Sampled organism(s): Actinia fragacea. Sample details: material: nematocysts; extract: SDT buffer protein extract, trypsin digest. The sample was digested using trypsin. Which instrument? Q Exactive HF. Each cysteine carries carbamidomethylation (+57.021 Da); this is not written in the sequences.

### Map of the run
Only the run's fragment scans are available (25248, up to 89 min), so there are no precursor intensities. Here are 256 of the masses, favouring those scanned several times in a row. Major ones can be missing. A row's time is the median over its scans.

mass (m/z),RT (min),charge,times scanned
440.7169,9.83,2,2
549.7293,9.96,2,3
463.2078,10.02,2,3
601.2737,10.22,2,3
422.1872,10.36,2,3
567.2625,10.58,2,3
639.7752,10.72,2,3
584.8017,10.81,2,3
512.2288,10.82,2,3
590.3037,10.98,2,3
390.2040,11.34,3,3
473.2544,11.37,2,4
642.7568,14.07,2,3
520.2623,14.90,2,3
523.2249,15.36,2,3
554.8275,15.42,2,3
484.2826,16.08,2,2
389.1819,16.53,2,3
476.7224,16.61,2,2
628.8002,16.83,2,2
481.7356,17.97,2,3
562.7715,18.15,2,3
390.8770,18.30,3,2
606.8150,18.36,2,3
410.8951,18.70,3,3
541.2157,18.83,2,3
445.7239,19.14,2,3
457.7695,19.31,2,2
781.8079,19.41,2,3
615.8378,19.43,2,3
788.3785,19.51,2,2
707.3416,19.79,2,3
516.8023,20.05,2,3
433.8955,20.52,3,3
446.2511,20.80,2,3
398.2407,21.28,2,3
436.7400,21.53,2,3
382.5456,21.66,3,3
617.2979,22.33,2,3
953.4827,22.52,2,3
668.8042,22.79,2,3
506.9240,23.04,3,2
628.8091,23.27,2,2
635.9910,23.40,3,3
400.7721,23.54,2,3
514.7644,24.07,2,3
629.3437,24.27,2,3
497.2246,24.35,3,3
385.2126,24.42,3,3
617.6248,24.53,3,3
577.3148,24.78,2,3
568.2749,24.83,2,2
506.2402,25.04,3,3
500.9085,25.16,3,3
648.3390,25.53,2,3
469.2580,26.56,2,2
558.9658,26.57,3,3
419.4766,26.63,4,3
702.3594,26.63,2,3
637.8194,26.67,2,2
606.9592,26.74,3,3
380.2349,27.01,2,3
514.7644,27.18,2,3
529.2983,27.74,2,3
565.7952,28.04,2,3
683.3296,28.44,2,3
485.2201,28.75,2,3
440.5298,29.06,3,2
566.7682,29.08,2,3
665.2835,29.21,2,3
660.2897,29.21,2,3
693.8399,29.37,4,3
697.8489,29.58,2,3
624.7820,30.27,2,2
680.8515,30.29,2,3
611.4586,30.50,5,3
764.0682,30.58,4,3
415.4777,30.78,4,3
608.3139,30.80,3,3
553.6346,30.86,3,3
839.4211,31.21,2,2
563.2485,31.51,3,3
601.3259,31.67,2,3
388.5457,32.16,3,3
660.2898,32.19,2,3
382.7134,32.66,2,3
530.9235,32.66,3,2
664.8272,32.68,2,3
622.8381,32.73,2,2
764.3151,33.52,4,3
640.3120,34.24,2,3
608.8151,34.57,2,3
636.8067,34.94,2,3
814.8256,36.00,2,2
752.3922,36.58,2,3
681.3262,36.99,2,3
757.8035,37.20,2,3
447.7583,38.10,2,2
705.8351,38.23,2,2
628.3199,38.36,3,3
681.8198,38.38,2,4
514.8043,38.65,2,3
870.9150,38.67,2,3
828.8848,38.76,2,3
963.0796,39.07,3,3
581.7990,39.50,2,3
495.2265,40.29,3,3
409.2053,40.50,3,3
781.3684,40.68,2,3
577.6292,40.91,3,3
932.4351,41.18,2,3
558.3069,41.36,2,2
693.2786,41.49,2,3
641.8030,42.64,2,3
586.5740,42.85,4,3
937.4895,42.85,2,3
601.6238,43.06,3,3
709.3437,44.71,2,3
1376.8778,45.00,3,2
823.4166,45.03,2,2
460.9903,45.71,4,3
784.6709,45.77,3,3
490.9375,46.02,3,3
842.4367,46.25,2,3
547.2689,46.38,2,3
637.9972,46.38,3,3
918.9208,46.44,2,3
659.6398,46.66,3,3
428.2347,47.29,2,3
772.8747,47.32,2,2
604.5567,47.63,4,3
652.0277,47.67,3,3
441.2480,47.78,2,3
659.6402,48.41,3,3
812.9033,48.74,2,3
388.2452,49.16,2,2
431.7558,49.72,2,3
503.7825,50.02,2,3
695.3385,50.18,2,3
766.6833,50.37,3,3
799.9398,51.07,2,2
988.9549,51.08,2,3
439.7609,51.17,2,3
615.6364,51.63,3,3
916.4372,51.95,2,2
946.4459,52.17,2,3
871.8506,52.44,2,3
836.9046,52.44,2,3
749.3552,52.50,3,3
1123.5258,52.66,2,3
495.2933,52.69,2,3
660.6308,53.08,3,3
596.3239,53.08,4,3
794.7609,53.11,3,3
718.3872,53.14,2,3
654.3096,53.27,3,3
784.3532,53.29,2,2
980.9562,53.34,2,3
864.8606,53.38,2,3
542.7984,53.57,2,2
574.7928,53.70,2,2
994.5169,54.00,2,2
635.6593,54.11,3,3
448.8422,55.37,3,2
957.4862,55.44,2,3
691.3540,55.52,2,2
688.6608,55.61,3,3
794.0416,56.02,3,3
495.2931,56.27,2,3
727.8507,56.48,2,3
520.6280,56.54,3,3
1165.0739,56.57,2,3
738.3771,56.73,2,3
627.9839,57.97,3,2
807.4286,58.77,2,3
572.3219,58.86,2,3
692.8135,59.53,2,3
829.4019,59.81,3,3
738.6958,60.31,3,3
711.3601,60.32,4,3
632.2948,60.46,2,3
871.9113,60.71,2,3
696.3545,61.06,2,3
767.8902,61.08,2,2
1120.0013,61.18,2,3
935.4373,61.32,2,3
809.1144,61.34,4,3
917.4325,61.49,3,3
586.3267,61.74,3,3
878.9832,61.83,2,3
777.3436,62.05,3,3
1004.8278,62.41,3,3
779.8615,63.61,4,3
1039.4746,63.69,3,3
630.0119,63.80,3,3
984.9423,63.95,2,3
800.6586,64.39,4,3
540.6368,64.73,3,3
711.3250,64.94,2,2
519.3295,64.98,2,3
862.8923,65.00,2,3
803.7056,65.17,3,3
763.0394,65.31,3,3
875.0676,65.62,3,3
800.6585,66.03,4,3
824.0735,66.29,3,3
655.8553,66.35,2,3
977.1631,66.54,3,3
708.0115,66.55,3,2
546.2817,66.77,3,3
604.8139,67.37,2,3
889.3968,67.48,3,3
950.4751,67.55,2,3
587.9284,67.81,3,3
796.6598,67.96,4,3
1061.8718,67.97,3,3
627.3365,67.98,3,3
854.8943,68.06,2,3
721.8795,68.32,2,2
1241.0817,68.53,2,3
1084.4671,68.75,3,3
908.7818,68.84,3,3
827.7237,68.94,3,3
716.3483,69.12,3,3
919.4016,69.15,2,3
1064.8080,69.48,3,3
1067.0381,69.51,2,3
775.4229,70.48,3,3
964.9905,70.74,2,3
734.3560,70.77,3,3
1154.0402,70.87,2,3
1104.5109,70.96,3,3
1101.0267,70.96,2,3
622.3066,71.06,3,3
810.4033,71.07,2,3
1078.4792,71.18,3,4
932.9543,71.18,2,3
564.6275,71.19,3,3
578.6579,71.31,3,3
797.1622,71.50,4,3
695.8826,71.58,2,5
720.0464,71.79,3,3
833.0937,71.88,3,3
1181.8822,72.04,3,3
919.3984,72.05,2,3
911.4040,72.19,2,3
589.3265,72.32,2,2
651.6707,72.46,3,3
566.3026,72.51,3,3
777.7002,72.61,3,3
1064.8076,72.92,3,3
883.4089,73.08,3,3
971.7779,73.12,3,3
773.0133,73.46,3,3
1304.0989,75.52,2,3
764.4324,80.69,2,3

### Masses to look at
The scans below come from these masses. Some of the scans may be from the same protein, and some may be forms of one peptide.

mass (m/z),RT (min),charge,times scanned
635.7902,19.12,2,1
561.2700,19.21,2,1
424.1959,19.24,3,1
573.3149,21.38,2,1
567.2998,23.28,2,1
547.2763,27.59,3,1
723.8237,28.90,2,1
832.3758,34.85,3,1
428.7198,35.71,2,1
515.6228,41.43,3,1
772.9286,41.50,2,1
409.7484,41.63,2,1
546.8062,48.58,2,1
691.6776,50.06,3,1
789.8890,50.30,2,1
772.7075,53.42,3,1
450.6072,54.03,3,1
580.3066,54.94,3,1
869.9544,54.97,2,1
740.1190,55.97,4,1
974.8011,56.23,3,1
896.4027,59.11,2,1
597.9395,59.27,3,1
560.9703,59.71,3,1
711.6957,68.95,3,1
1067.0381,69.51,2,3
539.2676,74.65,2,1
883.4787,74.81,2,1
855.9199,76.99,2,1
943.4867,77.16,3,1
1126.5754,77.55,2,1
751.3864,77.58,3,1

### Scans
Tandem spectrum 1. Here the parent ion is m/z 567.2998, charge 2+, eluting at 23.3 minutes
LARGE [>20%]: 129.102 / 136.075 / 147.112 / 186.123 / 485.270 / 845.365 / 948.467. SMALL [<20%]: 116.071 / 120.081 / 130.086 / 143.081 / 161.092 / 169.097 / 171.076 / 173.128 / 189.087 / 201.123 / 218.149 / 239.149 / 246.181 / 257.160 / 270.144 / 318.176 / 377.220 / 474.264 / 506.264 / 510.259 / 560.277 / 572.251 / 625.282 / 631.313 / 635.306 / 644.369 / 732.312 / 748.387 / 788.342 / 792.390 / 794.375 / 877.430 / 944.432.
Labelled peaks:
  129.102 y(1)-H2O
  130.086 y(1)-NH3
  147.112 y(1)
  169.097 b(2)-NH3
  186.123 b(2)
  239.149 b(3)-H2O
  246.181 y(2)
  257.160 b(3)
  377.220 y(3)
  506.264 y(4)
  635.306 y(5)
  748.387 y(6)
  877.430 y(7)
  948.467 y(8)
Ranking:
- GKAELEEMVK | confident
Protein: Adenylate kinase (LOC116301898, A0A6P8IJK9, Actinia tenebrosa)
Looks chimeric with: STVGYDYEAK/2 at m/z 566.76, with b(2) 189.087, y(2) 218.149, y(5) 625.282, y(6) 788.342, y(7) 845.365, y(8) 944.432

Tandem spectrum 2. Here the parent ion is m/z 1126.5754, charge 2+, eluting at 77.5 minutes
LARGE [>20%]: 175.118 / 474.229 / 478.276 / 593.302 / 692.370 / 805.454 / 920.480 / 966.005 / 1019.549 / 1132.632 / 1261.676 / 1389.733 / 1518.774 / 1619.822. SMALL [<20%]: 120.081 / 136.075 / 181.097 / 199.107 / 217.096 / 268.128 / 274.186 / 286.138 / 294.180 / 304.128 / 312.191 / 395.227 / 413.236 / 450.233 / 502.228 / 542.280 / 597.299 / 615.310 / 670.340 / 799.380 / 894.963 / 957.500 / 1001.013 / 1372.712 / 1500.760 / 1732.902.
Labelled peaks:
  120.081 Imm-F
  175.118 y(1)
  181.097 int. PT-H2O
  199.107 int. PT
  217.096 b(2)-H2O
  268.128 int. SPT-H2O
  274.186 y(2)
  286.138 int. SPT
  294.180 int. PTL-H2O
  304.128 b(3)-H2O
  312.191 int. PTL
  413.236 int. PTLT
  478.276 y(4)
  502.228 b(5)-H2O
  542.280 int. PTLTE
  593.302 y(5)
  615.310 b(6)-H2O
  670.340 int. PTLTEQ
  692.370 y(6)
  805.454 y(7)
  920.480 y(8)
  957.500 y(17)-NH3++
  966.005 y(17)++
  1001.013 y(18)-NH3++
  1019.549 y(9)
  1132.632 y(10)
  1261.676 y(11)
  1372.712 y(12)-NH3
  1389.733 y(12)
  1500.760 y(13)-H2O
  1518.774 y(13)
  1619.822 y(14)
  1732.902 y(15)
Ranking:
- FSSPTLTEQELVDLVDGFVR | confident
Protein: carbonyl reductase (NADPH) (LOC116298141, A0A6P8I3G2, Actinia tenebrosa)

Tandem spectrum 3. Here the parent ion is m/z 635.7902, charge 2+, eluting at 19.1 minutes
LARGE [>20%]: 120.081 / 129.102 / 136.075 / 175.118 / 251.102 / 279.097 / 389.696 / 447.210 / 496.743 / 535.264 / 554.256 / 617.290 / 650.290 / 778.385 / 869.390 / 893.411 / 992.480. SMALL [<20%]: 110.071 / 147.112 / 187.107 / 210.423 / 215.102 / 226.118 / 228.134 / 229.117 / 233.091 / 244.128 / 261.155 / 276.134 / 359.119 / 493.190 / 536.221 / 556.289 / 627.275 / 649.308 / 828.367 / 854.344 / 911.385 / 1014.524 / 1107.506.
Labelled peaks:
  136.075 Imm-Y
  175.118 y(1)
  187.107 int. DV-CO
  215.102 int. DV
  244.128 int. DK
  251.102 a(2)
  279.097 b(2)
  389.696 y(6)++
  447.210 y(7)++
  493.190 b(4)
  496.743 y(8)++
  535.264 y(4)
  554.256 y(9)++
  627.275 p-NH3++
  650.290 y(5)
  778.385 y(6)
  893.411 y(7)
  992.480 y(8)
  1107.506 y(9)
Ranking:
- YDVDKDSCIR | confident
Protein: Voltage-dependent anion-selective channel protein 2-like (LOC116298539, A0A6P8ICS7, Actinia tenebrosa)

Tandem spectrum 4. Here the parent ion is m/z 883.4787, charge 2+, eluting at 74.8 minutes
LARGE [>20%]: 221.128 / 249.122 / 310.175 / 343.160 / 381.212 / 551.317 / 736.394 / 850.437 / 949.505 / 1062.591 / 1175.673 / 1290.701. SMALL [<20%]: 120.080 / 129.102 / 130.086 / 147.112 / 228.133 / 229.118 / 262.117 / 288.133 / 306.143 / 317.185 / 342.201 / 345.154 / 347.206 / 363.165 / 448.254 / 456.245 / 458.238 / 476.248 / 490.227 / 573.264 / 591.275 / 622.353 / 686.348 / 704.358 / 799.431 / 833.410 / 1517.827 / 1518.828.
Labelled peaks:
  120.080 Imm-F
  129.102 y(1)-H2O
  130.086 y(1)-NH3
  147.112 y(1)
  221.128 a(2)
  228.133 int. GGL
  229.118 int. LD
  249.122 b(2)
  262.117 int. FGG
  288.133 b(3)-H2O
  306.143 b(3)
  310.175 y(2)
  342.201 int. LDL
  343.160 int. GGLD
  345.154 b(4)-H2O
  363.165 b(4)
  381.212 y(3)
  448.254 a(5)
  458.238 b(5)-H2O
  476.248 b(5)
  551.317 y(5)
  573.264 b(6)-H2O
  591.275 b(6)
  622.353 y(6)
  686.348 b(7)-H2O
  704.358 b(7)
  736.394 y(7)
  799.431 b(8)-H2O
  833.410 y(8)-NH3
  850.437 y(8)
  949.505 y(9)
  1062.591 y(10)
  1175.673 y(11)
  1290.701 y(12)
  1517.827 y(15)
  1518.828 y(15) M+1
Ranking:
- TFGGLDLLVNNAGIAYK | confident
Protein: carbonyl reductase (NADPH) (LOC116298141, A0A6P8I3G2, Actinia tenebrosa)

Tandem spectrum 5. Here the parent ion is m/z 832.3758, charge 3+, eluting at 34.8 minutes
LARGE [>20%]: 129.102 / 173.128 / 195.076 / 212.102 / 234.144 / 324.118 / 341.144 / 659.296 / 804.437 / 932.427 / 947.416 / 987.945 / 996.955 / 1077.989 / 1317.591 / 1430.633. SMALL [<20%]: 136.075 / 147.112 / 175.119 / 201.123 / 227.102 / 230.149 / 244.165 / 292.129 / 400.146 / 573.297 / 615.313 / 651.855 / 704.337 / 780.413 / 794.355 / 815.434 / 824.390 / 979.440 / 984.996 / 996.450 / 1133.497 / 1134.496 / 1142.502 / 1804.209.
Labelled peaks:
  129.102 y(1)-H2O
  136.075 Imm-Y
  147.112 y(1)
  195.076 b(2)-NH3
  212.102 b(2)
  227.102 int. PE
  230.149 int. TK
  244.165 y(2)
  292.129 int. YQ
  324.118 b(3)-NH3
  341.144 b(3)
  573.297 y(5)
  659.296 y(11)++
  704.337 y(6)
  794.355 y(20)+++
  824.390 y(14)++
  932.427 y(16)++
  947.416 y(8)
  987.945 y(17)-NH3++
  996.450 y(17)++
  996.955 y(17)++ M+1
  1077.989 y(18)++
  1133.497 y(9)
  1134.496 y(9) M+1
  1142.502 y(19)++
  1317.591 y(11)
Ranking:
- NPEYQSETTKPSWNEMTNNPK | confident
Protein: Uncharacterized protein LOC116292780 (LOC116292780, A0A6P8HTI2, Actinia tenebrosa)

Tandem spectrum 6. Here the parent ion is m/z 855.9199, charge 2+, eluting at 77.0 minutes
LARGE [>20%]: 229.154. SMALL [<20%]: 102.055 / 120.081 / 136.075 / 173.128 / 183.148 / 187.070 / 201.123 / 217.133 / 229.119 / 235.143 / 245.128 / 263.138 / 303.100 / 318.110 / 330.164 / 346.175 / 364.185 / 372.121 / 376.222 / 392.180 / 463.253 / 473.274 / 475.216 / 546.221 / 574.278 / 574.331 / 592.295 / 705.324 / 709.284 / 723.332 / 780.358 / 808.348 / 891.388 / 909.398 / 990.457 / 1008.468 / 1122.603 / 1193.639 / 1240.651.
Labelled peaks:
  102.055 Imm-E
  120.081 Imm-F
  136.075 Imm-Y
  173.128 a(2)
  187.070 int. GE
  201.123 b(2)
  217.133 int. PF-CO
  229.119 int. VE
  229.154 y(2)
  235.143 int. VY-CO
  245.128 int. PF
  263.138 int. VY
  318.110 int. EMG
  330.164 int. VET
  346.175 b(3)-H2O
  364.185 b(3)
  376.222 y(3)
  392.180 int. YVE
  463.253 b(4)
  473.274 y(4)
  475.216 int. ETPF
  592.295 b(5)
  705.324 b(6)-H2O
  723.332 b(6)
  780.358 b(7)
  891.388 b(8)-H2O
  909.398 b(8)
  990.457 b(9)-H2O
  1008.468 b(9)
Ranking:
- TVYVEMGEVETPFPL | confident
Protein: 4-trimethylaminobutyraldehyde dehydrogenase-like (LOC116300320, A0A6P8IE98, Actinia tenebrosa)

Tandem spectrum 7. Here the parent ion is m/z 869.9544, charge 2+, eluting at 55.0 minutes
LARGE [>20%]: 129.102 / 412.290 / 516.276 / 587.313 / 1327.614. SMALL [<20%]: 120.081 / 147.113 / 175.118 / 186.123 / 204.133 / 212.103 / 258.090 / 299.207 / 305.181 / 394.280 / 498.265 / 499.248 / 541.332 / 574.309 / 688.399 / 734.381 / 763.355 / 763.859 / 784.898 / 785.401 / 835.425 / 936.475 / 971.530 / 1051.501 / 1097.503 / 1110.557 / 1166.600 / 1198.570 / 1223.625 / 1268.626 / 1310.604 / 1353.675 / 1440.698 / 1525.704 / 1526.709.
Labelled peaks:
  120.081 Imm-F
  129.102 y(1)-H2O
  147.113 y(1)
  186.123 y(2)-H2O
  204.133 y(2)
  212.103 int. PN
  299.207 b(3)
  305.181 y(3)
  394.280 b(4)-H2O
  412.290 b(4)
  498.265 y(5)-H2O
  499.248 y(5)-NH3
  516.276 y(5)
  541.332 b(5)
  587.313 y(6)
  688.399 b(6)
  734.381 y(7)
  784.898 y(14)++
  785.401 y(14)++ M+1
  835.425 y(8)
  936.475 y(9)
  1051.501 y(10)
  1198.570 y(11)
  1223.625 b(11)
  1327.614 y(12)
  1440.698 y(13)
Ranking:
- GLKLEFDTTFAPNTGK | confident
Protein: Voltage-dependent anion-selective channel protein 2-like (LOC116298539, A0A6P8ICS7, Actinia tenebrosa)

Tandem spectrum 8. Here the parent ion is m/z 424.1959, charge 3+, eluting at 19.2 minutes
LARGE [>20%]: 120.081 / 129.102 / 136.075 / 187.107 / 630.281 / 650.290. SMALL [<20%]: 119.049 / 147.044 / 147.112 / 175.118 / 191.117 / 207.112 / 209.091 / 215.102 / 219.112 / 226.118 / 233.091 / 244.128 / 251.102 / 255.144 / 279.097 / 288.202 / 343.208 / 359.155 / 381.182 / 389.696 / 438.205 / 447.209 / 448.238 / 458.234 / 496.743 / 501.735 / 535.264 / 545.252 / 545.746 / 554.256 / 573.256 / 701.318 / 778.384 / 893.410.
Same neutral mass as scan 3, in a different charge state and at about the same time. Shared peaks include that scan's y(4), y(5), y(6), y(6)++, y(7), y(7)++, y(8)++ and y(9)++.
Labelled peaks:
  136.075 Imm-Y
  175.118 y(1)
  187.107 int. DV-CO
  215.102 int. DV
  244.128 int. DK
  251.102 a(2)
  279.097 b(2)
  288.202 y(2)
  359.155 int. DKD
  381.182 y(6)-NH3++
  389.696 y(6)++
  438.205 y(7)-H2O++
  447.209 y(7)++
  496.743 y(8)++
  535.264 y(4)
  545.252 y(9)-H2O++
  545.746 y(9)-NH3++
  554.256 y(9)++
  650.290 y(5)
  778.384 y(6)
  893.410 y(7)
Ranking:
- YDVDKDSCIR | confident
Protein: Voltage-dependent anion-selective channel protein 2-like (LOC116298539, A0A6P8ICS7, Actinia tenebrosa)

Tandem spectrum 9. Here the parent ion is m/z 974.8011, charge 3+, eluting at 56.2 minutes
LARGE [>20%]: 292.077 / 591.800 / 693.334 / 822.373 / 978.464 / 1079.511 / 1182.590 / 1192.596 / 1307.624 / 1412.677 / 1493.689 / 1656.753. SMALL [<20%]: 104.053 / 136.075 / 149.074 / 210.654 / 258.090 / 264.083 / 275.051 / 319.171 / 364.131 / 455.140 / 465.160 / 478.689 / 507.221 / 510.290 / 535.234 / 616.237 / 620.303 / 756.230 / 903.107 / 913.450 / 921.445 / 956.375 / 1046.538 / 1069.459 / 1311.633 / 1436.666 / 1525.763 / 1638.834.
Labelled peaks:
  507.221 y(4)
  510.290 int. PGEII
  591.800 y(11)++
  616.237 int. PCTQE
  620.303 y(5)
  903.107 y(25)+++
  913.450 y(8)
  1046.538 y(20)++
  1182.590 y(11)
  1311.633 y(12)
  1412.677 y(13)
  1525.763 y(14)
  1638.834 y(15)
Ranking:
- VDPCTQEGPGEIIITEPATGHVLCEAK as its M+1 isotope | possible
- VDPCTQ[Deamidated]EGPGEIIITEPATGHVLCEAK | unlikely
The 1 Da shift has two readings: isotope or deamidation.
Protein: 4-trimethylaminobutyraldehyde dehydrogenase-like (LOC116300320, A0A6P8IE98, Actinia tenebrosa)

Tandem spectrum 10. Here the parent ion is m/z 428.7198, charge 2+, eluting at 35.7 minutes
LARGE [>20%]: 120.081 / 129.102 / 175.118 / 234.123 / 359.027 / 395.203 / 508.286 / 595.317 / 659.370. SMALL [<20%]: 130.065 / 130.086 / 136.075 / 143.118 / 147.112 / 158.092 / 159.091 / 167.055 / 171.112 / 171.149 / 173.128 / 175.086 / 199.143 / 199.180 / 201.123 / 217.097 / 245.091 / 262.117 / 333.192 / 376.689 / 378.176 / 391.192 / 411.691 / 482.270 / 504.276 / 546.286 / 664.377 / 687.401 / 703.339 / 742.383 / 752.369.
Labelled peaks:
  120.081 Imm-F
  136.075 Imm-Y
  143.118 int. LG-CO
  158.092 y(1)-NH3
  171.112 int. LG
  173.128 int. SL-CO
  175.118 y(1)
  201.123 int. SL
  234.123 a(2)
  245.091 b(2)-NH3
  262.117 b(2)
  378.176 y(3)-NH3
  395.203 y(3)
  508.286 y(4)
  595.317 y(5)
  742.383 y(6)
Ranking:
- NFSLGYR | confident
Protein: Voltage-dependent anion-selective channel protein 2-like (LOC116298539, A0A6P8ICS7, Actinia tenebrosa)

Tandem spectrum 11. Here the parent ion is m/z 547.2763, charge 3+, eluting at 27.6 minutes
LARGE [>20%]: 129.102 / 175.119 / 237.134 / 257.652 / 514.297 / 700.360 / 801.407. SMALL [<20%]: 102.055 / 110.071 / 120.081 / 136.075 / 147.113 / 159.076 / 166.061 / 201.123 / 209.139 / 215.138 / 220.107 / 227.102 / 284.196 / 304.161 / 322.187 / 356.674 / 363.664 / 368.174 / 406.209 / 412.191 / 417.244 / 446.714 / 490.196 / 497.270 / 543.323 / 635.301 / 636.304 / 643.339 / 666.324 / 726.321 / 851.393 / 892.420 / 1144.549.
Labelled peaks:
  102.055 Imm-E
  110.071 Imm-H
  159.076 int. TG
  175.119 y(1)
  209.139 a(2)
  215.138 int. LT
  227.102 int. EP
  237.134 b(2)
  257.652 y(4)++
  304.161 y(2)
  363.664 b(6)++
  368.174 b(3)
  417.244 y(3)
  490.196 int. MKDD
  497.270 y(4)-NH3
  514.297 y(4)
  643.339 y(5)
  700.360 y(6)
  726.321 b(6)
  801.407 y(7)
  1144.549 y(10)
Ranking:
- VHMKDDLTGEPLER | confident
Protein: Adenylate kinase (LOC116301898, A0A6P8IJK9, Actinia tenebrosa)

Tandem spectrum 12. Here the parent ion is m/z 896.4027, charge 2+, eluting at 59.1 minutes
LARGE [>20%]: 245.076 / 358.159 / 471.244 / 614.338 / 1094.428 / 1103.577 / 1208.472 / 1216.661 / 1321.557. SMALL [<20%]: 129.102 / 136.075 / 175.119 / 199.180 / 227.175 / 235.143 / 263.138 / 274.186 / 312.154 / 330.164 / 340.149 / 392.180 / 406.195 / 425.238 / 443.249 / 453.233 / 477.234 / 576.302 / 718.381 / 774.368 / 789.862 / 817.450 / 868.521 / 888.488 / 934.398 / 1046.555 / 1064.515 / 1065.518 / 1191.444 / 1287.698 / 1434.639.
Labelled peaks:
  175.119 y(1)
  199.180 int. IL-CO
  227.175 int. IL
  245.076 b(2)
  274.186 y(2)
  330.164 a(3)
  340.149 b(3)-H2O
  358.159 b(3)
  443.249 a(4)
  453.233 b(4)-H2O
  471.244 b(4)
  614.338 y(5)
  774.368 y(6)
  934.398 y(7)
  1094.428 y(8)
  1191.444 y(9)-NH3
  1208.472 y(9)
  1321.557 y(10)
  1434.639 y(11)
Ranking:
- EDILINCCCPGWVR | confident
Protein: carbonyl reductase (NADPH) (LOC116298141, A0A6P8I3G2, Actinia tenebrosa)
Looks chimeric with: VYELAIGGTAVGTGLNTR/2 at m/z 896.48, with b(2) 263.138, b(3) 392.180, b(5) 576.302, y(7) 718.381, y(8) 817.450, y(9) 888.488, y(11) 1046.555, y(12) 1103.577, y(13) 1216.661, y(14) 1287.698

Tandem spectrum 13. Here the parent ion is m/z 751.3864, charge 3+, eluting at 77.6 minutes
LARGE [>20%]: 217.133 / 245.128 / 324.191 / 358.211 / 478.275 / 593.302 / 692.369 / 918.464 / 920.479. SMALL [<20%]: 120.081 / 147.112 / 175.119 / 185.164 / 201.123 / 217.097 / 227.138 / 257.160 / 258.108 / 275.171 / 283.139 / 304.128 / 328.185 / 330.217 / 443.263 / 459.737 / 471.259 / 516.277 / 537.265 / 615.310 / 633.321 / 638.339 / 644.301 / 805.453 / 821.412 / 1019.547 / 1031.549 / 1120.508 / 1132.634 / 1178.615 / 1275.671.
The same neutral mass as scan 2, at another charge and at about the same time. The peaks in common include that scan's y(1), y(4), y(5), y(6), y(7), y(8), y(9) and y(10).
Labelled peaks:
  120.081 Imm-F
  175.119 y(1)
  217.097 b(2)-H2O
  257.160 y(2)-NH3
  304.128 b(3)-H2O
  328.185 int. LVD
  478.275 y(4)
  593.302 y(5)
  615.310 b(6)-H2O
  633.321 b(6)
  692.369 y(6)
  805.453 y(7)
  920.479 y(8)
  1019.547 y(9)
  1120.508 b(10)
  1132.634 y(10)
Ranking:
- FSSPTLTEQELVDLVDGFVR | probable
Protein: carbonyl reductase (NADPH) (LOC116298141, A0A6P8I3G2, Actinia tenebrosa)

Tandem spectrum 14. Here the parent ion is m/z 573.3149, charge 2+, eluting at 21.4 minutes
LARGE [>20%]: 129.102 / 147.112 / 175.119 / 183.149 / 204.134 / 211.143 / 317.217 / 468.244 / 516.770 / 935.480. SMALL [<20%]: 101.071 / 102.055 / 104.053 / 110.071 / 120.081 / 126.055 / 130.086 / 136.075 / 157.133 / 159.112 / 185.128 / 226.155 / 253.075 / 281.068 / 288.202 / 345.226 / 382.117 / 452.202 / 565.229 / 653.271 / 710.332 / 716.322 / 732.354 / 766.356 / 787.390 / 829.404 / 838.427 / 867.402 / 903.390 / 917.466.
Labelled peaks:
  129.102 y(1)-H2O
  130.086 y(1)-NH3
  136.075 Imm-Y
  147.112 y(1)
  183.149 a(2)
  204.134 y(2)
  211.143 b(2)
  226.155 int. PK
  317.217 y(3)
  468.244 y(8)++
  516.770 y(9)++
  710.332 y(6)
  716.322 int. PPKYDD
  732.354 int. PKYDDL
  829.404 b(7)
  838.427 y(7)
  917.466 y(8)-H2O
  935.480 y(8)
Ranking:
- IPPKYDDLGK | confident
Protein: Voltage-dependent anion-selective channel protein 2-like (LOC116298539, A0A6P8ICS7, Actinia tenebrosa)

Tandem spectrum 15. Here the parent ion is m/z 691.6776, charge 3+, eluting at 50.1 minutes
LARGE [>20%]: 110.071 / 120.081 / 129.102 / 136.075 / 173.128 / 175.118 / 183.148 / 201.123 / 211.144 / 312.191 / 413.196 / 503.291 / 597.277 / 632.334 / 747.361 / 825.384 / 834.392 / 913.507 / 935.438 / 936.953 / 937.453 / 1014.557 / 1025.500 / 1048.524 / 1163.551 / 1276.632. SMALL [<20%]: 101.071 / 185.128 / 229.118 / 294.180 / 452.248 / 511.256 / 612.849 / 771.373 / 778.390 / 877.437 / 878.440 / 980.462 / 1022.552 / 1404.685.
Labelled peaks:
  101.071 Imm-Q
  110.071 Imm-H
  120.081 Imm-F
  173.128 a(2)
  175.118 y(1)
  201.123 b(2)
  229.118 int. LD
  503.291 y(4)
  597.277 int. PSFHQ
  632.334 y(5)
  747.361 y(6)
  771.373 y(13)++
  834.392 y(7)
  935.438 y(8)
  936.953 y(16)++
  937.453 y(16)++ M+1
  980.462 y(17)++
  1025.500 b(9)
  1048.524 y(9)
  1163.551 y(10)
  1276.632 y(11)
  1404.685 y(12)
Ranking:
- LSPSFHQLDITSDESIQR | confident
Protein: carbonyl reductase (NADPH) (LOC116298141, A0A6P8I3G2, Actinia tenebrosa)

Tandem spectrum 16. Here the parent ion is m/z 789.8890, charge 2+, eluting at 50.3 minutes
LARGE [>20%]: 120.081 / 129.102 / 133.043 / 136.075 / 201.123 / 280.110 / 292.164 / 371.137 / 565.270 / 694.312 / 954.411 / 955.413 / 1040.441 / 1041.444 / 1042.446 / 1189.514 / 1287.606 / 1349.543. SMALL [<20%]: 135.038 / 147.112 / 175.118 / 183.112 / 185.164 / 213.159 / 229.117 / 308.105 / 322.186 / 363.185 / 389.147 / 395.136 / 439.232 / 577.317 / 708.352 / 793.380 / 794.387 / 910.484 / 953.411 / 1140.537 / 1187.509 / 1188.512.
Labelled peaks:
  120.081 Imm-F
  129.102 y(1)-H2O
  136.075 Imm-Y
  147.112 y(1)
  292.164 b(2)
  363.185 y(3)
  439.232 b(3)
  577.317 y(5)
  708.352 y(12)++
  910.484 y(8)
  1140.537 y(10)
  1287.606 y(11)
Ranking:
- YKFDDYGITLSEK | confident
Protein: Voltage-dependent anion-selective channel protein 2-like (LOC116298539, A0A6P8ICS7, Actinia tenebrosa)
Looks chimeric with: EVCFSCVEGGEFR/2 at m/z 788.33, with y(1) 175.118, b(2) 229.117, y(2) 322.186, b(3) 389.147, y(5) 565.270, y(6) 694.312, y(7) 793.380, y(8) 953.411, y(9) 1040.441, y(10) 1187.509

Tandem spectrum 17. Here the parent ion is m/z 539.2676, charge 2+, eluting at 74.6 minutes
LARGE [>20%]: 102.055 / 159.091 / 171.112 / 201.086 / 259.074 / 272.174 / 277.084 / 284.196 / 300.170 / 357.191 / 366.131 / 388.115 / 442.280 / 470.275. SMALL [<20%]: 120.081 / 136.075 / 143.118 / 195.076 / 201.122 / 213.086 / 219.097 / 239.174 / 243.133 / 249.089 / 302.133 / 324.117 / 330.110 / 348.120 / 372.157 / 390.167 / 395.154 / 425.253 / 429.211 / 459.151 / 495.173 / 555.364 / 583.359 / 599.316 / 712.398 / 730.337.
Labelled peaks:
  102.055 Imm-E
  143.118 a(2)
  159.091 Imm-W
  171.112 b(2)
  201.086 y(2)-H2O
  219.097 y(2)
  243.133 int. LE
  249.089 int. EM[Oxidation]-CO
  259.074 int. EM[Oxidation]-H2O
  272.174 int. LW-CO
  277.084 int. EM[Oxidation]
  284.196 b(3)
  300.170 int. LW
  302.133 y(3)-CH4SO
  348.120 y(3)-H2O
  357.191 int. GLW
  366.131 y(3)
  372.157 int. LEM[Oxidation]-H2O
  390.167 int. LEM[Oxidation]
  429.211 int. WLE
  442.280 a(4)
  470.275 b(4)
  495.173 y(4)
  555.364 a(5)
  583.359 b(5)
  712.398 b(6)
  730.337 y(6)-CH4SO
Ranking:
- LGLWLEM[Oxidation]EA | confident
Protein: Voltage-dependent anion-selective channel protein 2-like (LOC116298539, A0A6P8ICS7, Actinia tenebrosa)

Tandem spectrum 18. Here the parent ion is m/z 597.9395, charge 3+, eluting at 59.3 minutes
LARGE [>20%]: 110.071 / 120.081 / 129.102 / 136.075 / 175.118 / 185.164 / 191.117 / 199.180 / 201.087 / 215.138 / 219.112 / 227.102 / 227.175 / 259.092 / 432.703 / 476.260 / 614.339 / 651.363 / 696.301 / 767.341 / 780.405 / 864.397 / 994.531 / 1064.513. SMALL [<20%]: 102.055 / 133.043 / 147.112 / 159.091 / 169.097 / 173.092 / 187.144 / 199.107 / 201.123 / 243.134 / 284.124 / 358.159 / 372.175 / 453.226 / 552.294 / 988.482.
The same neutral mass as scan 12, in a different charge state and at about the same time. The peaks in common include scan 12's b(3), y(1) and y(5).
Labelled peaks:
  102.055 a(1)
  133.043 Imm-C(cam)
  159.091 Imm-W
  175.118 y(1)
  358.159 b(3)
  453.226 b(4)-H2O
  614.339 y(5)
Ranking:
- EDILINCCCPGWVR | possible
Protein: carbonyl reductase (NADPH) (LOC116298141, A0A6P8I3G2, Actinia tenebrosa), if the peptide is right

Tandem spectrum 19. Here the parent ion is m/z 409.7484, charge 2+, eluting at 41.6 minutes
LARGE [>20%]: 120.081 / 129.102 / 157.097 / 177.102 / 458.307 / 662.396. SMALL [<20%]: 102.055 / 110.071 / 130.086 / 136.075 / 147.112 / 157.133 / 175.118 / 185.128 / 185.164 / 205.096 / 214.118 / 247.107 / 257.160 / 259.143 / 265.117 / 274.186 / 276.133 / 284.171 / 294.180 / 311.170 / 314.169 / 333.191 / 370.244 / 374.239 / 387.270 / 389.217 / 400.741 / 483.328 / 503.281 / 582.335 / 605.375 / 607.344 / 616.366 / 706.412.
Labelled peaks:
  120.081 Imm-F
  129.102 a(2)
  157.097 b(2)
  157.133 int. AI-CO
  175.118 y(1)
  177.102 int. GF-CO
  185.128 int. AI
  205.096 int. GF
  214.118 b(3)
  257.160 y(2)-NH3
  274.186 y(2)
  276.133 int. GFA
  370.244 y(3)-NH3
  387.270 y(3)
  389.217 int. GFAI
  400.741 p-H2O++
  458.307 y(4)
  605.375 y(5)
  662.396 y(6)
Ranking:
- GVGFAIVR | confident
Protein: carbonyl reductase (NADPH) (LOC116298141, A0A6P8I3G2, Actinia tenebrosa)
Looks chimeric with: KLQLEIENLK/3 at m/z 409.92, with y(1) 147.112, y(3) 374.239, b(4) 483.328, y(4) 503.281, y(5) 616.366

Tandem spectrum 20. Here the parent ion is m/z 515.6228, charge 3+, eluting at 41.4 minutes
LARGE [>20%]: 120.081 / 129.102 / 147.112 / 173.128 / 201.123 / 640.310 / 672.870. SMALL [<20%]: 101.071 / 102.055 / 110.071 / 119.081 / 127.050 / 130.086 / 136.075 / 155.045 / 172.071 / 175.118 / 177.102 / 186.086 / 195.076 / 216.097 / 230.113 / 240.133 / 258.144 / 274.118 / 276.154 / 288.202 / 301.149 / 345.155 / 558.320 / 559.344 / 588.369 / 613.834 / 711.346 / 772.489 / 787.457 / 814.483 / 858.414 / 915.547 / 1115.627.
Labelled peaks:
  101.071 Imm-Q
  102.055 Imm-E
  129.102 y(1)-H2O
  130.086 y(1)-NH3
  147.112 y(1)
  173.128 a(2)
  201.123 b(2)
  230.113 int. TQ
  258.144 y(2)-H2O
  276.154 y(2)
  301.149 int. TQA
  558.320 y(10)++
  559.344 y(5)
  613.834 y(11)-NH3++
  672.870 y(12)++
  787.457 y(7)
  915.547 y(8)
  1115.627 y(10)
Ranking:
- TVTQAEKLDGLLEK | confident
Protein: Adenylate kinase (LOC116301898, A0A6P8IJK9, Actinia tenebrosa)

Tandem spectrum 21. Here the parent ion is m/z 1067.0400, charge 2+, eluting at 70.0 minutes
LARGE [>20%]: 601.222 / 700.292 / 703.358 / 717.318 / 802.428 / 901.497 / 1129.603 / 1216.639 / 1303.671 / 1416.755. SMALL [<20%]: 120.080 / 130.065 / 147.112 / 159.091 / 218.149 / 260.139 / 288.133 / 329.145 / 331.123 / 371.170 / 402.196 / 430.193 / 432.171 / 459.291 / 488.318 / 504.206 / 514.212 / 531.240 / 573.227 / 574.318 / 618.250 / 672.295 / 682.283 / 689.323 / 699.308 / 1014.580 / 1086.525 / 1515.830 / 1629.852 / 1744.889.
Labelled peaks:
  147.112 y(1)
  159.091 Imm-W
  218.149 y(2)
  260.139 a(2)
  288.133 b(2)
  329.145 int. DNV
  331.123 int. TDN
  371.170 b(3)-H2O
  430.193 int. TDNV
  432.171 int. TTDN
  459.291 y(4)
  504.206 b(4)
  574.318 y(5)
  601.222 b(5)-NH3
  618.250 b(5)
  689.323 a(6)
  699.308 b(6)-H2O
  700.292 b(6)-NH3
  703.358 y(6)
  717.318 b(6)
  802.428 y(7)
  901.497 y(8)
  1014.580 y(9)
  1129.603 y(10)
  1216.639 y(11)
  1303.671 y(12)
  1416.755 y(13)
  1515.830 y(14)
  1629.852 y(15)
  1744.889 y(16)
Ranking:
- WTTDNVLSSDIVVEDQIAK | confident
Protein: Voltage-dependent anion-selective channel protein 2-like (LOC116298539, A0A6P8ICS7, Actinia tenebrosa)

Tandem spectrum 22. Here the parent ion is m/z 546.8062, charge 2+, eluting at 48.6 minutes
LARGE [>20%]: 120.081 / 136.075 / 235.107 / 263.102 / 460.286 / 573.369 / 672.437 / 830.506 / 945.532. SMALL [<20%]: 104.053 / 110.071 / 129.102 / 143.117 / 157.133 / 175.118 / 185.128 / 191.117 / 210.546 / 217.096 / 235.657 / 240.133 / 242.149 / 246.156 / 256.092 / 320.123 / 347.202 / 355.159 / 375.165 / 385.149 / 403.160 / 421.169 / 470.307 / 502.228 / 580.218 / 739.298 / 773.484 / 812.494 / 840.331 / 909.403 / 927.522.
Labelled peaks:
  120.081 Imm-F
  175.118 y(1)
  235.107 a(2)
  246.156 y(2)
  263.102 b(2)
  320.123 b(3)
  347.202 y(3)
  403.160 b(4)-H2O
  421.169 b(4)
  460.286 y(4)
  502.228 b(5)-H2O
  573.369 y(5)
  672.437 y(6)
  773.484 y(7)
  812.494 y(8)-H2O
  830.506 y(8)
  927.522 y(9)-H2O
  945.532 y(9)
Ranking:
- FDGTVILTAR | confident
Protein: carbonyl reductase (NADPH) (LOC116298141, A0A6P8I3G2, Actinia tenebrosa)

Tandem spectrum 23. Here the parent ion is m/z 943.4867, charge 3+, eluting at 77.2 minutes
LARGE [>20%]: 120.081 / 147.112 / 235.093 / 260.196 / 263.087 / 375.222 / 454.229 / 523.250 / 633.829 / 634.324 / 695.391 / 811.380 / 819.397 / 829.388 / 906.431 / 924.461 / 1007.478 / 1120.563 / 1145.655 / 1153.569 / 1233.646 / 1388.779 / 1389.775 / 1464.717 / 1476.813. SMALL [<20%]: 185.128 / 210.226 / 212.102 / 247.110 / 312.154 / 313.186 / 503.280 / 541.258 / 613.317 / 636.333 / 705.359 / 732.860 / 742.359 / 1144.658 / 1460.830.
Labelled peaks:
  147.112 y(1)
  185.128 b(2)
  212.102 int. PN
  260.196 y(2)
  375.222 y(3)
  454.229 int. PNLE
  503.280 y(4)
  541.258 int. PNLES
  613.317 b(6)
  634.324 y(5)
  705.359 y(6)
  742.359 b(7)
  811.380 b(8)-H2O
  819.397 y(7)
  829.388 b(8)
  906.431 y(8)
  924.461 b(9)-H2O
  1007.478 y(9)
  1120.563 y(10)
  1153.569 b(11)
  1233.646 y(11)
  1464.717 b(14)-H2O
Ranking:
- IAEGLEESLPNLESLILTSNAMQDLK | probable
Protein: U2 small nuclear ribonucleoprotein A'-like (LOC116293057, A0A6P8HUC4, Actinia tenebrosa)

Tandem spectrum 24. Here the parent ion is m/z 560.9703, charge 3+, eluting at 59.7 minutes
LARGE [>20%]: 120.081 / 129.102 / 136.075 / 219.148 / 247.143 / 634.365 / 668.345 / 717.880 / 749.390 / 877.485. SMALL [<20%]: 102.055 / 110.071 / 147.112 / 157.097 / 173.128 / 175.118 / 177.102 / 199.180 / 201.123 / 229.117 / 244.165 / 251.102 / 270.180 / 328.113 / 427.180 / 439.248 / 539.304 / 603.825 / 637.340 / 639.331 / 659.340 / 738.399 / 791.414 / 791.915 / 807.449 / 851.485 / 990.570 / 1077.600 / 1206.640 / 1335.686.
Labelled peaks:
  102.055 Imm-E
  120.081 Imm-F
  173.128 int. SI-CO
  175.118 y(1)
  201.123 int. SI
  219.148 a(2)
  229.117 int. VE
  247.143 b(2)
  439.248 y(7)++
  539.304 y(9)++
  603.825 y(10)++
  634.365 y(5)
  659.340 y(11)-H2O++
  668.345 y(11)++
  717.880 y(12)++
  749.390 y(6)
  791.414 y(13)++
  791.915 y(13)++ M+1
  877.485 y(7)
  990.570 y(8)
  1077.600 y(9)
  1206.640 y(10)
  1335.686 y(11)
Ranking:
- VFVEESIKDAFLQR | confident
Protein: 4-trimethylaminobutyraldehyde dehydrogenase-like (LOC116300320, A0A6P8IE98, Actinia tenebrosa)

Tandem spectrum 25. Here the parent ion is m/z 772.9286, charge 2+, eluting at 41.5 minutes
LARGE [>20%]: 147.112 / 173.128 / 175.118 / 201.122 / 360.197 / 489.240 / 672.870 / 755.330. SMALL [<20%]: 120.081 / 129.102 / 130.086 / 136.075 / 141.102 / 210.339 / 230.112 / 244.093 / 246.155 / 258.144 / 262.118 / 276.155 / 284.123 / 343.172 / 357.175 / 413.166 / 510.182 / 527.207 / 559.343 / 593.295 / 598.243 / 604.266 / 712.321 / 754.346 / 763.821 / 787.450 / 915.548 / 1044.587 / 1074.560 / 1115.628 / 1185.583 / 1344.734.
The same neutral mass as scan 20, at another charge and at about the same time. The peaks in common include scan 20's b(2), y(1), y(2), y(5), y(7), y(8), y(10) and y(12)++.
Labelled peaks:
  129.102 y(1)-H2O
  130.086 y(1)-NH3
  147.112 y(1)
  173.128 a(2)
  201.122 b(2)
  258.144 y(2)-H2O
  276.155 y(2)
  559.343 y(5)
  672.870 y(12)++
  787.450 y(7)
  915.548 y(8)
  1044.587 y(9)
  1115.628 y(10)
  1344.734 y(12)
Ranking:
- TVTQAEKLDGLLEK | confident
Protein: Adenylate kinase (LOC116301898, A0A6P8IJK9, Actinia tenebrosa)

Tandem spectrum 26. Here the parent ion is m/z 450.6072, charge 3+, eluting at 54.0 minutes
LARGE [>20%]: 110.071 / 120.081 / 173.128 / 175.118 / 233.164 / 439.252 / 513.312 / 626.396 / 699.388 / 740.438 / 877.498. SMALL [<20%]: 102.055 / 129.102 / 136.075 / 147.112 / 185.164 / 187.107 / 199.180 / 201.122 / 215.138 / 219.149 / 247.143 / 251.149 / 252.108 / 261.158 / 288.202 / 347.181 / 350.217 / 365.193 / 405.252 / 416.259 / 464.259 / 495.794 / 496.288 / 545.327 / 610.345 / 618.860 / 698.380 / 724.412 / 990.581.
Labelled peaks:
  110.071 Imm-H
  120.081 Imm-F
  175.118 y(1)
  219.149 int. FV-CO
  233.164 a(2)
  247.143 int. FV
  251.149 int. IH
  252.108 int. HN
  261.158 b(2)
  288.202 y(2)
  350.217 int. VIH
  365.193 int. IHN
  416.259 y(3)
  439.252 y(7)++
  464.259 int. VIHN
  495.794 y(8)++
  496.288 y(4)-NH3
  513.312 y(4)
  545.327 y(9)++
  610.345 y(10)-NH3++
  618.860 y(10)++
  626.396 y(5)
  724.412 b(6)
  740.438 y(6)
  877.498 y(7)
  990.581 y(8)
Ranking:
- LFVIHNIPQLR | confident
Protein: U2 small nuclear ribonucleoprotein A'-like (LOC116293057, A0A6P8HUC4, Actinia tenebrosa)

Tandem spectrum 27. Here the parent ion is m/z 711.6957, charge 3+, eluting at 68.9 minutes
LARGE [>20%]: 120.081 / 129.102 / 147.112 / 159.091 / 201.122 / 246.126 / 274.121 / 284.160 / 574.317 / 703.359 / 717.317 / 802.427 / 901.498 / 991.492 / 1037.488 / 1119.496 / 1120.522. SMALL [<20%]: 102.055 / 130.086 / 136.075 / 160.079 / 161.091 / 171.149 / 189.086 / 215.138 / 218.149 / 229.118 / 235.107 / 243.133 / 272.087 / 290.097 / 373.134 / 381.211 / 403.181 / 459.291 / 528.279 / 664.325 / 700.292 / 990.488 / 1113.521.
The same neutral mass as scan 21, at another charge. Shared peaks include that scan's b(6), y(1), y(2), y(4), y(5), y(6), y(7) and y(8).
Labelled peaks:
  102.055 Imm-E
  129.102 y(1)-H2O
  130.086 y(1)-NH3
  147.112 y(1)
  159.091 Imm-W
  201.122 y(2)-NH3
  218.149 y(2)
  229.118 int. DI
  272.087 int. SSD-H2O
  290.097 int. SSD
  373.134 int. EDQ
  403.181 int. LSSD
  459.291 y(4)
  574.317 y(5)
  700.292 b(6)-NH3
  703.359 y(6)
  717.317 b(6)
  802.427 y(7)
  901.498 y(8)
  1119.496 b(10)
Ranking:
- WTTDNVLSSDIVVEDQIAK | confident
Protein: Voltage-dependent anion-selective channel protein 2-like (LOC116298539, A0A6P8ICS7, Actinia tenebrosa)

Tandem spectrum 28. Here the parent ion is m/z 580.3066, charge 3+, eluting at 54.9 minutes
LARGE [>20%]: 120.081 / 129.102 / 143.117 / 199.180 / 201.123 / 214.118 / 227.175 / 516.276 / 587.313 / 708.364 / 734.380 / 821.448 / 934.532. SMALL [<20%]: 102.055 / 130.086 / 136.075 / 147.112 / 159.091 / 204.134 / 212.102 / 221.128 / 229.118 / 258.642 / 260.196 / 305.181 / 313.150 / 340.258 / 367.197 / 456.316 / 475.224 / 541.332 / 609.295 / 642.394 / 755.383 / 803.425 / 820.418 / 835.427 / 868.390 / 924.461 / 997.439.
Same neutral mass as scan 7, at another charge and at about the same time. The peaks in common include scan 7's b(5), y(1), y(2), y(3), y(5), y(6), y(7) and y(8).
Labelled peaks:
  102.055 Imm-E
  120.081 Imm-F
  129.102 y(1)-H2O
  130.086 y(1)-NH3
  143.117 a(2)
  147.112 y(1)
  204.134 y(2)
  212.102 int. PN
  258.642 y(5)++
  305.181 y(3)
  313.150 int. PNT
  516.276 y(5)
  541.332 b(5)
  587.313 y(6)
  734.380 y(7)
  803.425 b(7)
  835.427 y(8)
Ranking:
- GLKLEFDTTFAPNTGK | confident
Protein: Voltage-dependent anion-selective channel protein 2-like (LOC116298539, A0A6P8ICS7, Actinia tenebrosa)

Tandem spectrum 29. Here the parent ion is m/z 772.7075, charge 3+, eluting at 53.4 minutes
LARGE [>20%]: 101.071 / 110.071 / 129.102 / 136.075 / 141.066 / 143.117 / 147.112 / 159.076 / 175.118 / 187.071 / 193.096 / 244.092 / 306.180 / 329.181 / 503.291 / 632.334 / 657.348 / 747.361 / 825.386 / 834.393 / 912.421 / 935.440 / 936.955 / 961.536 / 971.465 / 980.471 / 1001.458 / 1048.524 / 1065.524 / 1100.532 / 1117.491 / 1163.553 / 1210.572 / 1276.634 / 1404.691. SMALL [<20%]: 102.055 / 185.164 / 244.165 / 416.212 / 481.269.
Relative to scan 15, the neutral mass is about 243.09 Da heavier. Recurring here: scan 15's y(7), y(8), y(9), y(10), y(11), y(12), y(16)++ and y(17)++.
Labelled peaks:
  101.071 Imm-Q
  102.055 Imm-E
  110.071 Imm-H
  159.076 a(2)
  175.118 y(1)
  187.071 b(2)
  244.092 b(3)
  329.181 int. SIQ
  503.291 y(4)
  632.334 y(5)
  747.361 y(6)
  834.393 y(7)
  912.421 b(9)
  935.440 y(8)
  936.955 y(16)++
  971.465 y(17)-H2O++
  980.471 y(17)++
  1048.524 y(9)
  1065.524 y(19)++
  1163.553 y(10)
  1276.634 y(11)
  1404.691 y(12)
Ranking:
- GEGLSPSFHQLDITSDESIQR | confident
Protein: carbonyl reductase (NADPH) (LOC116298141, A0A6P8I3G2, Actinia tenebrosa)

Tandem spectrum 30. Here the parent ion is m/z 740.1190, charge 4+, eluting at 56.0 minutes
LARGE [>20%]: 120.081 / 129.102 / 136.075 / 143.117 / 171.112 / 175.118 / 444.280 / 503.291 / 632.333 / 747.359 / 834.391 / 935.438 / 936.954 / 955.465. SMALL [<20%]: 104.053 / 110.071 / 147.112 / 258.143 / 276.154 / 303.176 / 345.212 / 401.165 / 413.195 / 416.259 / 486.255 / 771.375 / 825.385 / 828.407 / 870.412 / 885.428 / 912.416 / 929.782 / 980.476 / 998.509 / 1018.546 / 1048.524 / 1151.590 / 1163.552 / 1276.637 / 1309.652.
Relative to scan 29, the neutral mass is about 641.35 Da heavier. Shared peaks include that scan's y(6), y(7), y(8), y(9), y(10), y(11), y(16)++ and y(17)++. Shifted by that mass: that scan's b(2) to 828.407 (b(8) here), b(3) to 885.428 (b(9) here).
Labelled peaks:
  110.071 Imm-H
  120.081 Imm-F
  143.117 a(2)
  171.112 b(2)
  175.118 y(1)
  258.143 a(3)
  303.176 y(2)
  401.165 b(4)
  416.259 y(3)
  503.291 y(4)
  632.333 y(5)
  747.359 y(6)
  771.375 y(13)++
  828.407 b(8)
  834.391 y(7)
  885.428 b(9)
  929.782 y(25)+++
  935.438 y(8)
  936.954 y(16)++
  955.465 b(18)++
  980.476 y(17)++
  998.509 b(10)
  1048.524 y(9)
  1163.552 y(10)
  1276.637 y(11)
Ranking:
- AVDDLKGEGLSPSFHQLDITSDESIQR | confident
Protein: carbonyl reductase (NADPH) (LOC116298141, A0A6P8I3G2, Actinia tenebrosa)

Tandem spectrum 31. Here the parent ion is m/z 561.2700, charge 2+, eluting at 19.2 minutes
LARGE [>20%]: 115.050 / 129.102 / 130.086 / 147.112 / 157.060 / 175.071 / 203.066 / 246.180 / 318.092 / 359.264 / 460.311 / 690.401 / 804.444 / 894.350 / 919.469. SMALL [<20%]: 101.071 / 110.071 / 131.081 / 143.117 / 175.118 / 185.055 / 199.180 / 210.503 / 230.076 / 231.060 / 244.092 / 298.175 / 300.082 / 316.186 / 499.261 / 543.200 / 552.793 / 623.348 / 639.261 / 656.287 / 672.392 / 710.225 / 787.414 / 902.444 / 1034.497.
Labelled peaks:
  129.102 y(1)-H2O
  130.086 y(1)-NH3
  147.112 y(1)
  175.071 a(2)
  185.055 b(2)-H2O
  203.066 b(2)
  230.076 int. DN
  231.060 int. DD
  244.092 int. NE
  246.180 y(2)
  298.175 int. TTL-H2O
  300.082 b(3)-H2O
  316.186 int. TTL
  318.092 b(3)
  359.264 y(3)
  460.311 y(4)
  672.392 y(6)-H2O
  690.401 y(6)
  787.414 y(7)-NH3
  804.444 y(7)
  902.444 y(8)-NH3
  919.469 y(8)
  1034.497 y(9)
Ranking:
- SDDNETTLVK | confident
Protein: Adenylate kinase (LOC116301898, A0A6P8IJK9, Actinia tenebrosa)

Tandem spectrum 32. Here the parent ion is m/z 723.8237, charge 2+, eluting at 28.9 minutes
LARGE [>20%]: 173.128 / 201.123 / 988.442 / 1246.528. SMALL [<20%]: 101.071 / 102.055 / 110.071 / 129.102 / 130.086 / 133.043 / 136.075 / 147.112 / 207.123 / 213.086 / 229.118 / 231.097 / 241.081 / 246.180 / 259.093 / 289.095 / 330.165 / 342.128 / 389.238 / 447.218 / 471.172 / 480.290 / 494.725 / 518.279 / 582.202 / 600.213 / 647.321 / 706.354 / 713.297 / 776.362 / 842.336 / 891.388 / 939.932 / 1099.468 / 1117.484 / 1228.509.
Labelled peaks:
  102.055 Imm-E
  129.102 y(1)-H2O
  130.086 y(1)-NH3
  147.112 y(1)
  173.128 a(2)
  201.123 b(2)
  213.086 int. PD
  229.118 int. VE
  231.097 int. EE-CO
  241.081 int. EE-H2O
  259.093 int. EE
  330.165 b(3)
  342.128 int. EPD
  389.238 y(3)
  471.172 int. EEPD
  494.725 y(8)++
  518.279 y(4)
  600.213 int. PDEEE
  647.321 y(5)
  713.297 int. PDEEEL
  776.362 y(6)
  891.388 y(7)
  988.442 y(8)
  1099.468 y(9)-H2O
  1117.484 y(9)
  1228.509 y(10)-H2O
  1246.528 y(10)
Ranking:
- TVEEPDEEELEK | probable
Protein: AP-3 complex subunit delta (LOC116301682, A0A6P8IID1, Actinia tenebrosa)

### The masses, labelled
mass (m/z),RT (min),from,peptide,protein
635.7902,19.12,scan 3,YDVDKDSCIR,Voltage-dependent anion-selective channel protein 2-like (A0A6P8ICS7)
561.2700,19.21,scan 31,SDDNETTLVK,Adenylate kinase (A0A6P8IJK9)
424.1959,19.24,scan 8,YDVDKDSCIR,Voltage-dependent anion-selective channel protein 2-like (A0A6P8ICS7)
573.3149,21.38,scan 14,IPPKYDDLGK,Voltage-dependent anion-selective channel protein 2-like (A0A6P8ICS7)
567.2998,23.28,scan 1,GKAELEEMVK,Adenylate kinase (A0A6P8IJK9)
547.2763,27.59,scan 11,VHMKDDLTGEPLER,Adenylate kinase (A0A6P8IJK9)
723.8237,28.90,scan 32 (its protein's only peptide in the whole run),TVEEPDEEELEK,AP-3 complex subunit delta (A0A6P8IID1) (rests on one peptide)
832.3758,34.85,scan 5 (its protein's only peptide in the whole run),NPEYQSETTKPSWNEMTNNPK,Uncharacterized protein LOC116292780 (A0A6P8HTI2) (rests on one peptide)
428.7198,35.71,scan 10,NFSLGYR,Voltage-dependent anion-selective channel protein 2-like (A0A6P8ICS7)
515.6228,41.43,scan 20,TVTQAEKLDGLLEK,Adenylate kinase (A0A6P8IJK9)
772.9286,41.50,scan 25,TVTQAEKLDGLLEK,Adenylate kinase (A0A6P8IJK9)
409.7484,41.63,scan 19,GVGFAIVR,carbonyl reductase (NADPH) (A0A6P8I3G2)
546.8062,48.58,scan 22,FDGTVILTAR,carbonyl reductase (NADPH) (A0A6P8I3G2)
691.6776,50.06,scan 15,LSPSFHQLDITSDESIQR,carbonyl reductase (NADPH) (A0A6P8I3G2)
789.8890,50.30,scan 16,YKFDDYGITLSEK,Voltage-dependent anion-selective channel protein 2-like (A0A6P8ICS7)
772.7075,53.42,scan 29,GEGLSPSFHQLDITSDESIQR,carbonyl reductase (NADPH) (A0A6P8I3G2)
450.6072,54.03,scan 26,LFVIHNIPQLR,U2 small nuclear ribonucleoprotein A'-like (A0A6P8HUC4)
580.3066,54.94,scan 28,GLKLEFDTTFAPNTGK,Voltage-dependent anion-selective channel protein 2-like (A0A6P8ICS7)
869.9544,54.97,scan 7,GLKLEFDTTFAPNTGK,Voltage-dependent anion-selective channel protein 2-like (A0A6P8ICS7)
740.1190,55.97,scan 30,AVDDLKGEGLSPSFHQLDITSDESIQR,carbonyl reductase (NADPH) (A0A6P8I3G2)
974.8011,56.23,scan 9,VDPCTQEGPGEIIITEPATGHVLCEAK as its M+1 isotope (uncertain),4-trimethylaminobutyraldehyde dehydrogenase-like (A0A6P8IE98)
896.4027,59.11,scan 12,EDILINCCCPGWVR,carbonyl reductase (NADPH) (A0A6P8I3G2)
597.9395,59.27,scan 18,EDILINCCCPGWVR (uncertain),"carbonyl reductase (NADPH) (A0A6P8I3G2), if the peptide is right"
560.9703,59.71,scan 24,VFVEESIKDAFLQR,4-trimethylaminobutyraldehyde dehydrogenase-like (A0A6P8IE98)
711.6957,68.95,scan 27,WTTDNVLSSDIVVEDQIAK,Voltage-dependent anion-selective channel protein 2-like (A0A6P8ICS7)
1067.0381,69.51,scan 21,WTTDNVLSSDIVVEDQIAK,Voltage-dependent anion-selective channel protein 2-like (A0A6P8ICS7)
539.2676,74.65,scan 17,LGLWLEM[Oxidation]EA,Voltage-dependent anion-selective channel protein 2-like (A0A6P8ICS7)
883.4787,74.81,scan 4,TFGGLDLLVNNAGIAYK,carbonyl reductase (NADPH) (A0A6P8I3G2)
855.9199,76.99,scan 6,TVYVEMGEVETPFPL,4-trimethylaminobutyraldehyde dehydrogenase-like (A0A6P8IE98)
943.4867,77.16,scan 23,IAEGLEESLPNLESLILTSNAMQDLK,U2 small nuclear ribonucleoprotein A'-like (A0A6P8HUC4)
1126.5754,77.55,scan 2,FSSPTLTEQELVDLVDGFVR,carbonyl reductase (NADPH) (A0A6P8I3G2)
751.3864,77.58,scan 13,FSSPTLTEQELVDLVDGFVR,carbonyl reductase (NADPH) (A0A6P8I3G2)

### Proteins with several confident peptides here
- Scans 1, 11, 20, 25 and 31: 4 peptides of Adenylate kinase (LOC116301898, A0A6P8IJK9, Actinia tenebrosa). These scans cover residues 22-31, 128-141, 185-198 and 200-209 of its 263 residues.
- Scans 2, 4, 12, 13, 15, 19, 22, 29 and 30: 8 peptides of carbonyl reductase (NADPH) (LOC116298141, A0A6P8I3G2, Actinia tenebrosa). These scans cover residues 14-21, 27-36, 44-70, 78-94, 155-174 and 215-228 of its 272 residues. Scan 18 may belong here too.
- Scans 3, 7, 8, 10, 14, 16, 17, 21, 27 and 28: 7 peptides of Voltage-dependent anion-selective channel protein 2-like (LOC116298539, A0A6P8ICS7, Actinia tenebrosa). These scans cover residues 4-13, 63-110, 169-175, 226-235 and 276-284 of its 284 residues.
- Scans 6, 9 and 24: 3 peptides of 4-trimethylaminobutyraldehyde dehydrogenase-like (LOC116300320, A0A6P8IE98, Actinia tenebrosa). These scans cover residues 42-68, 318-331 and 506-520 of its 520 residues.
- Scans 23 and 26: 2 peptides of U2 small nuclear ribonucleoprotein A'-like (LOC116293057, A0A6P8HUC4, Actinia tenebrosa). These scans cover residues 78-103 and 132-142 of its 247 residues.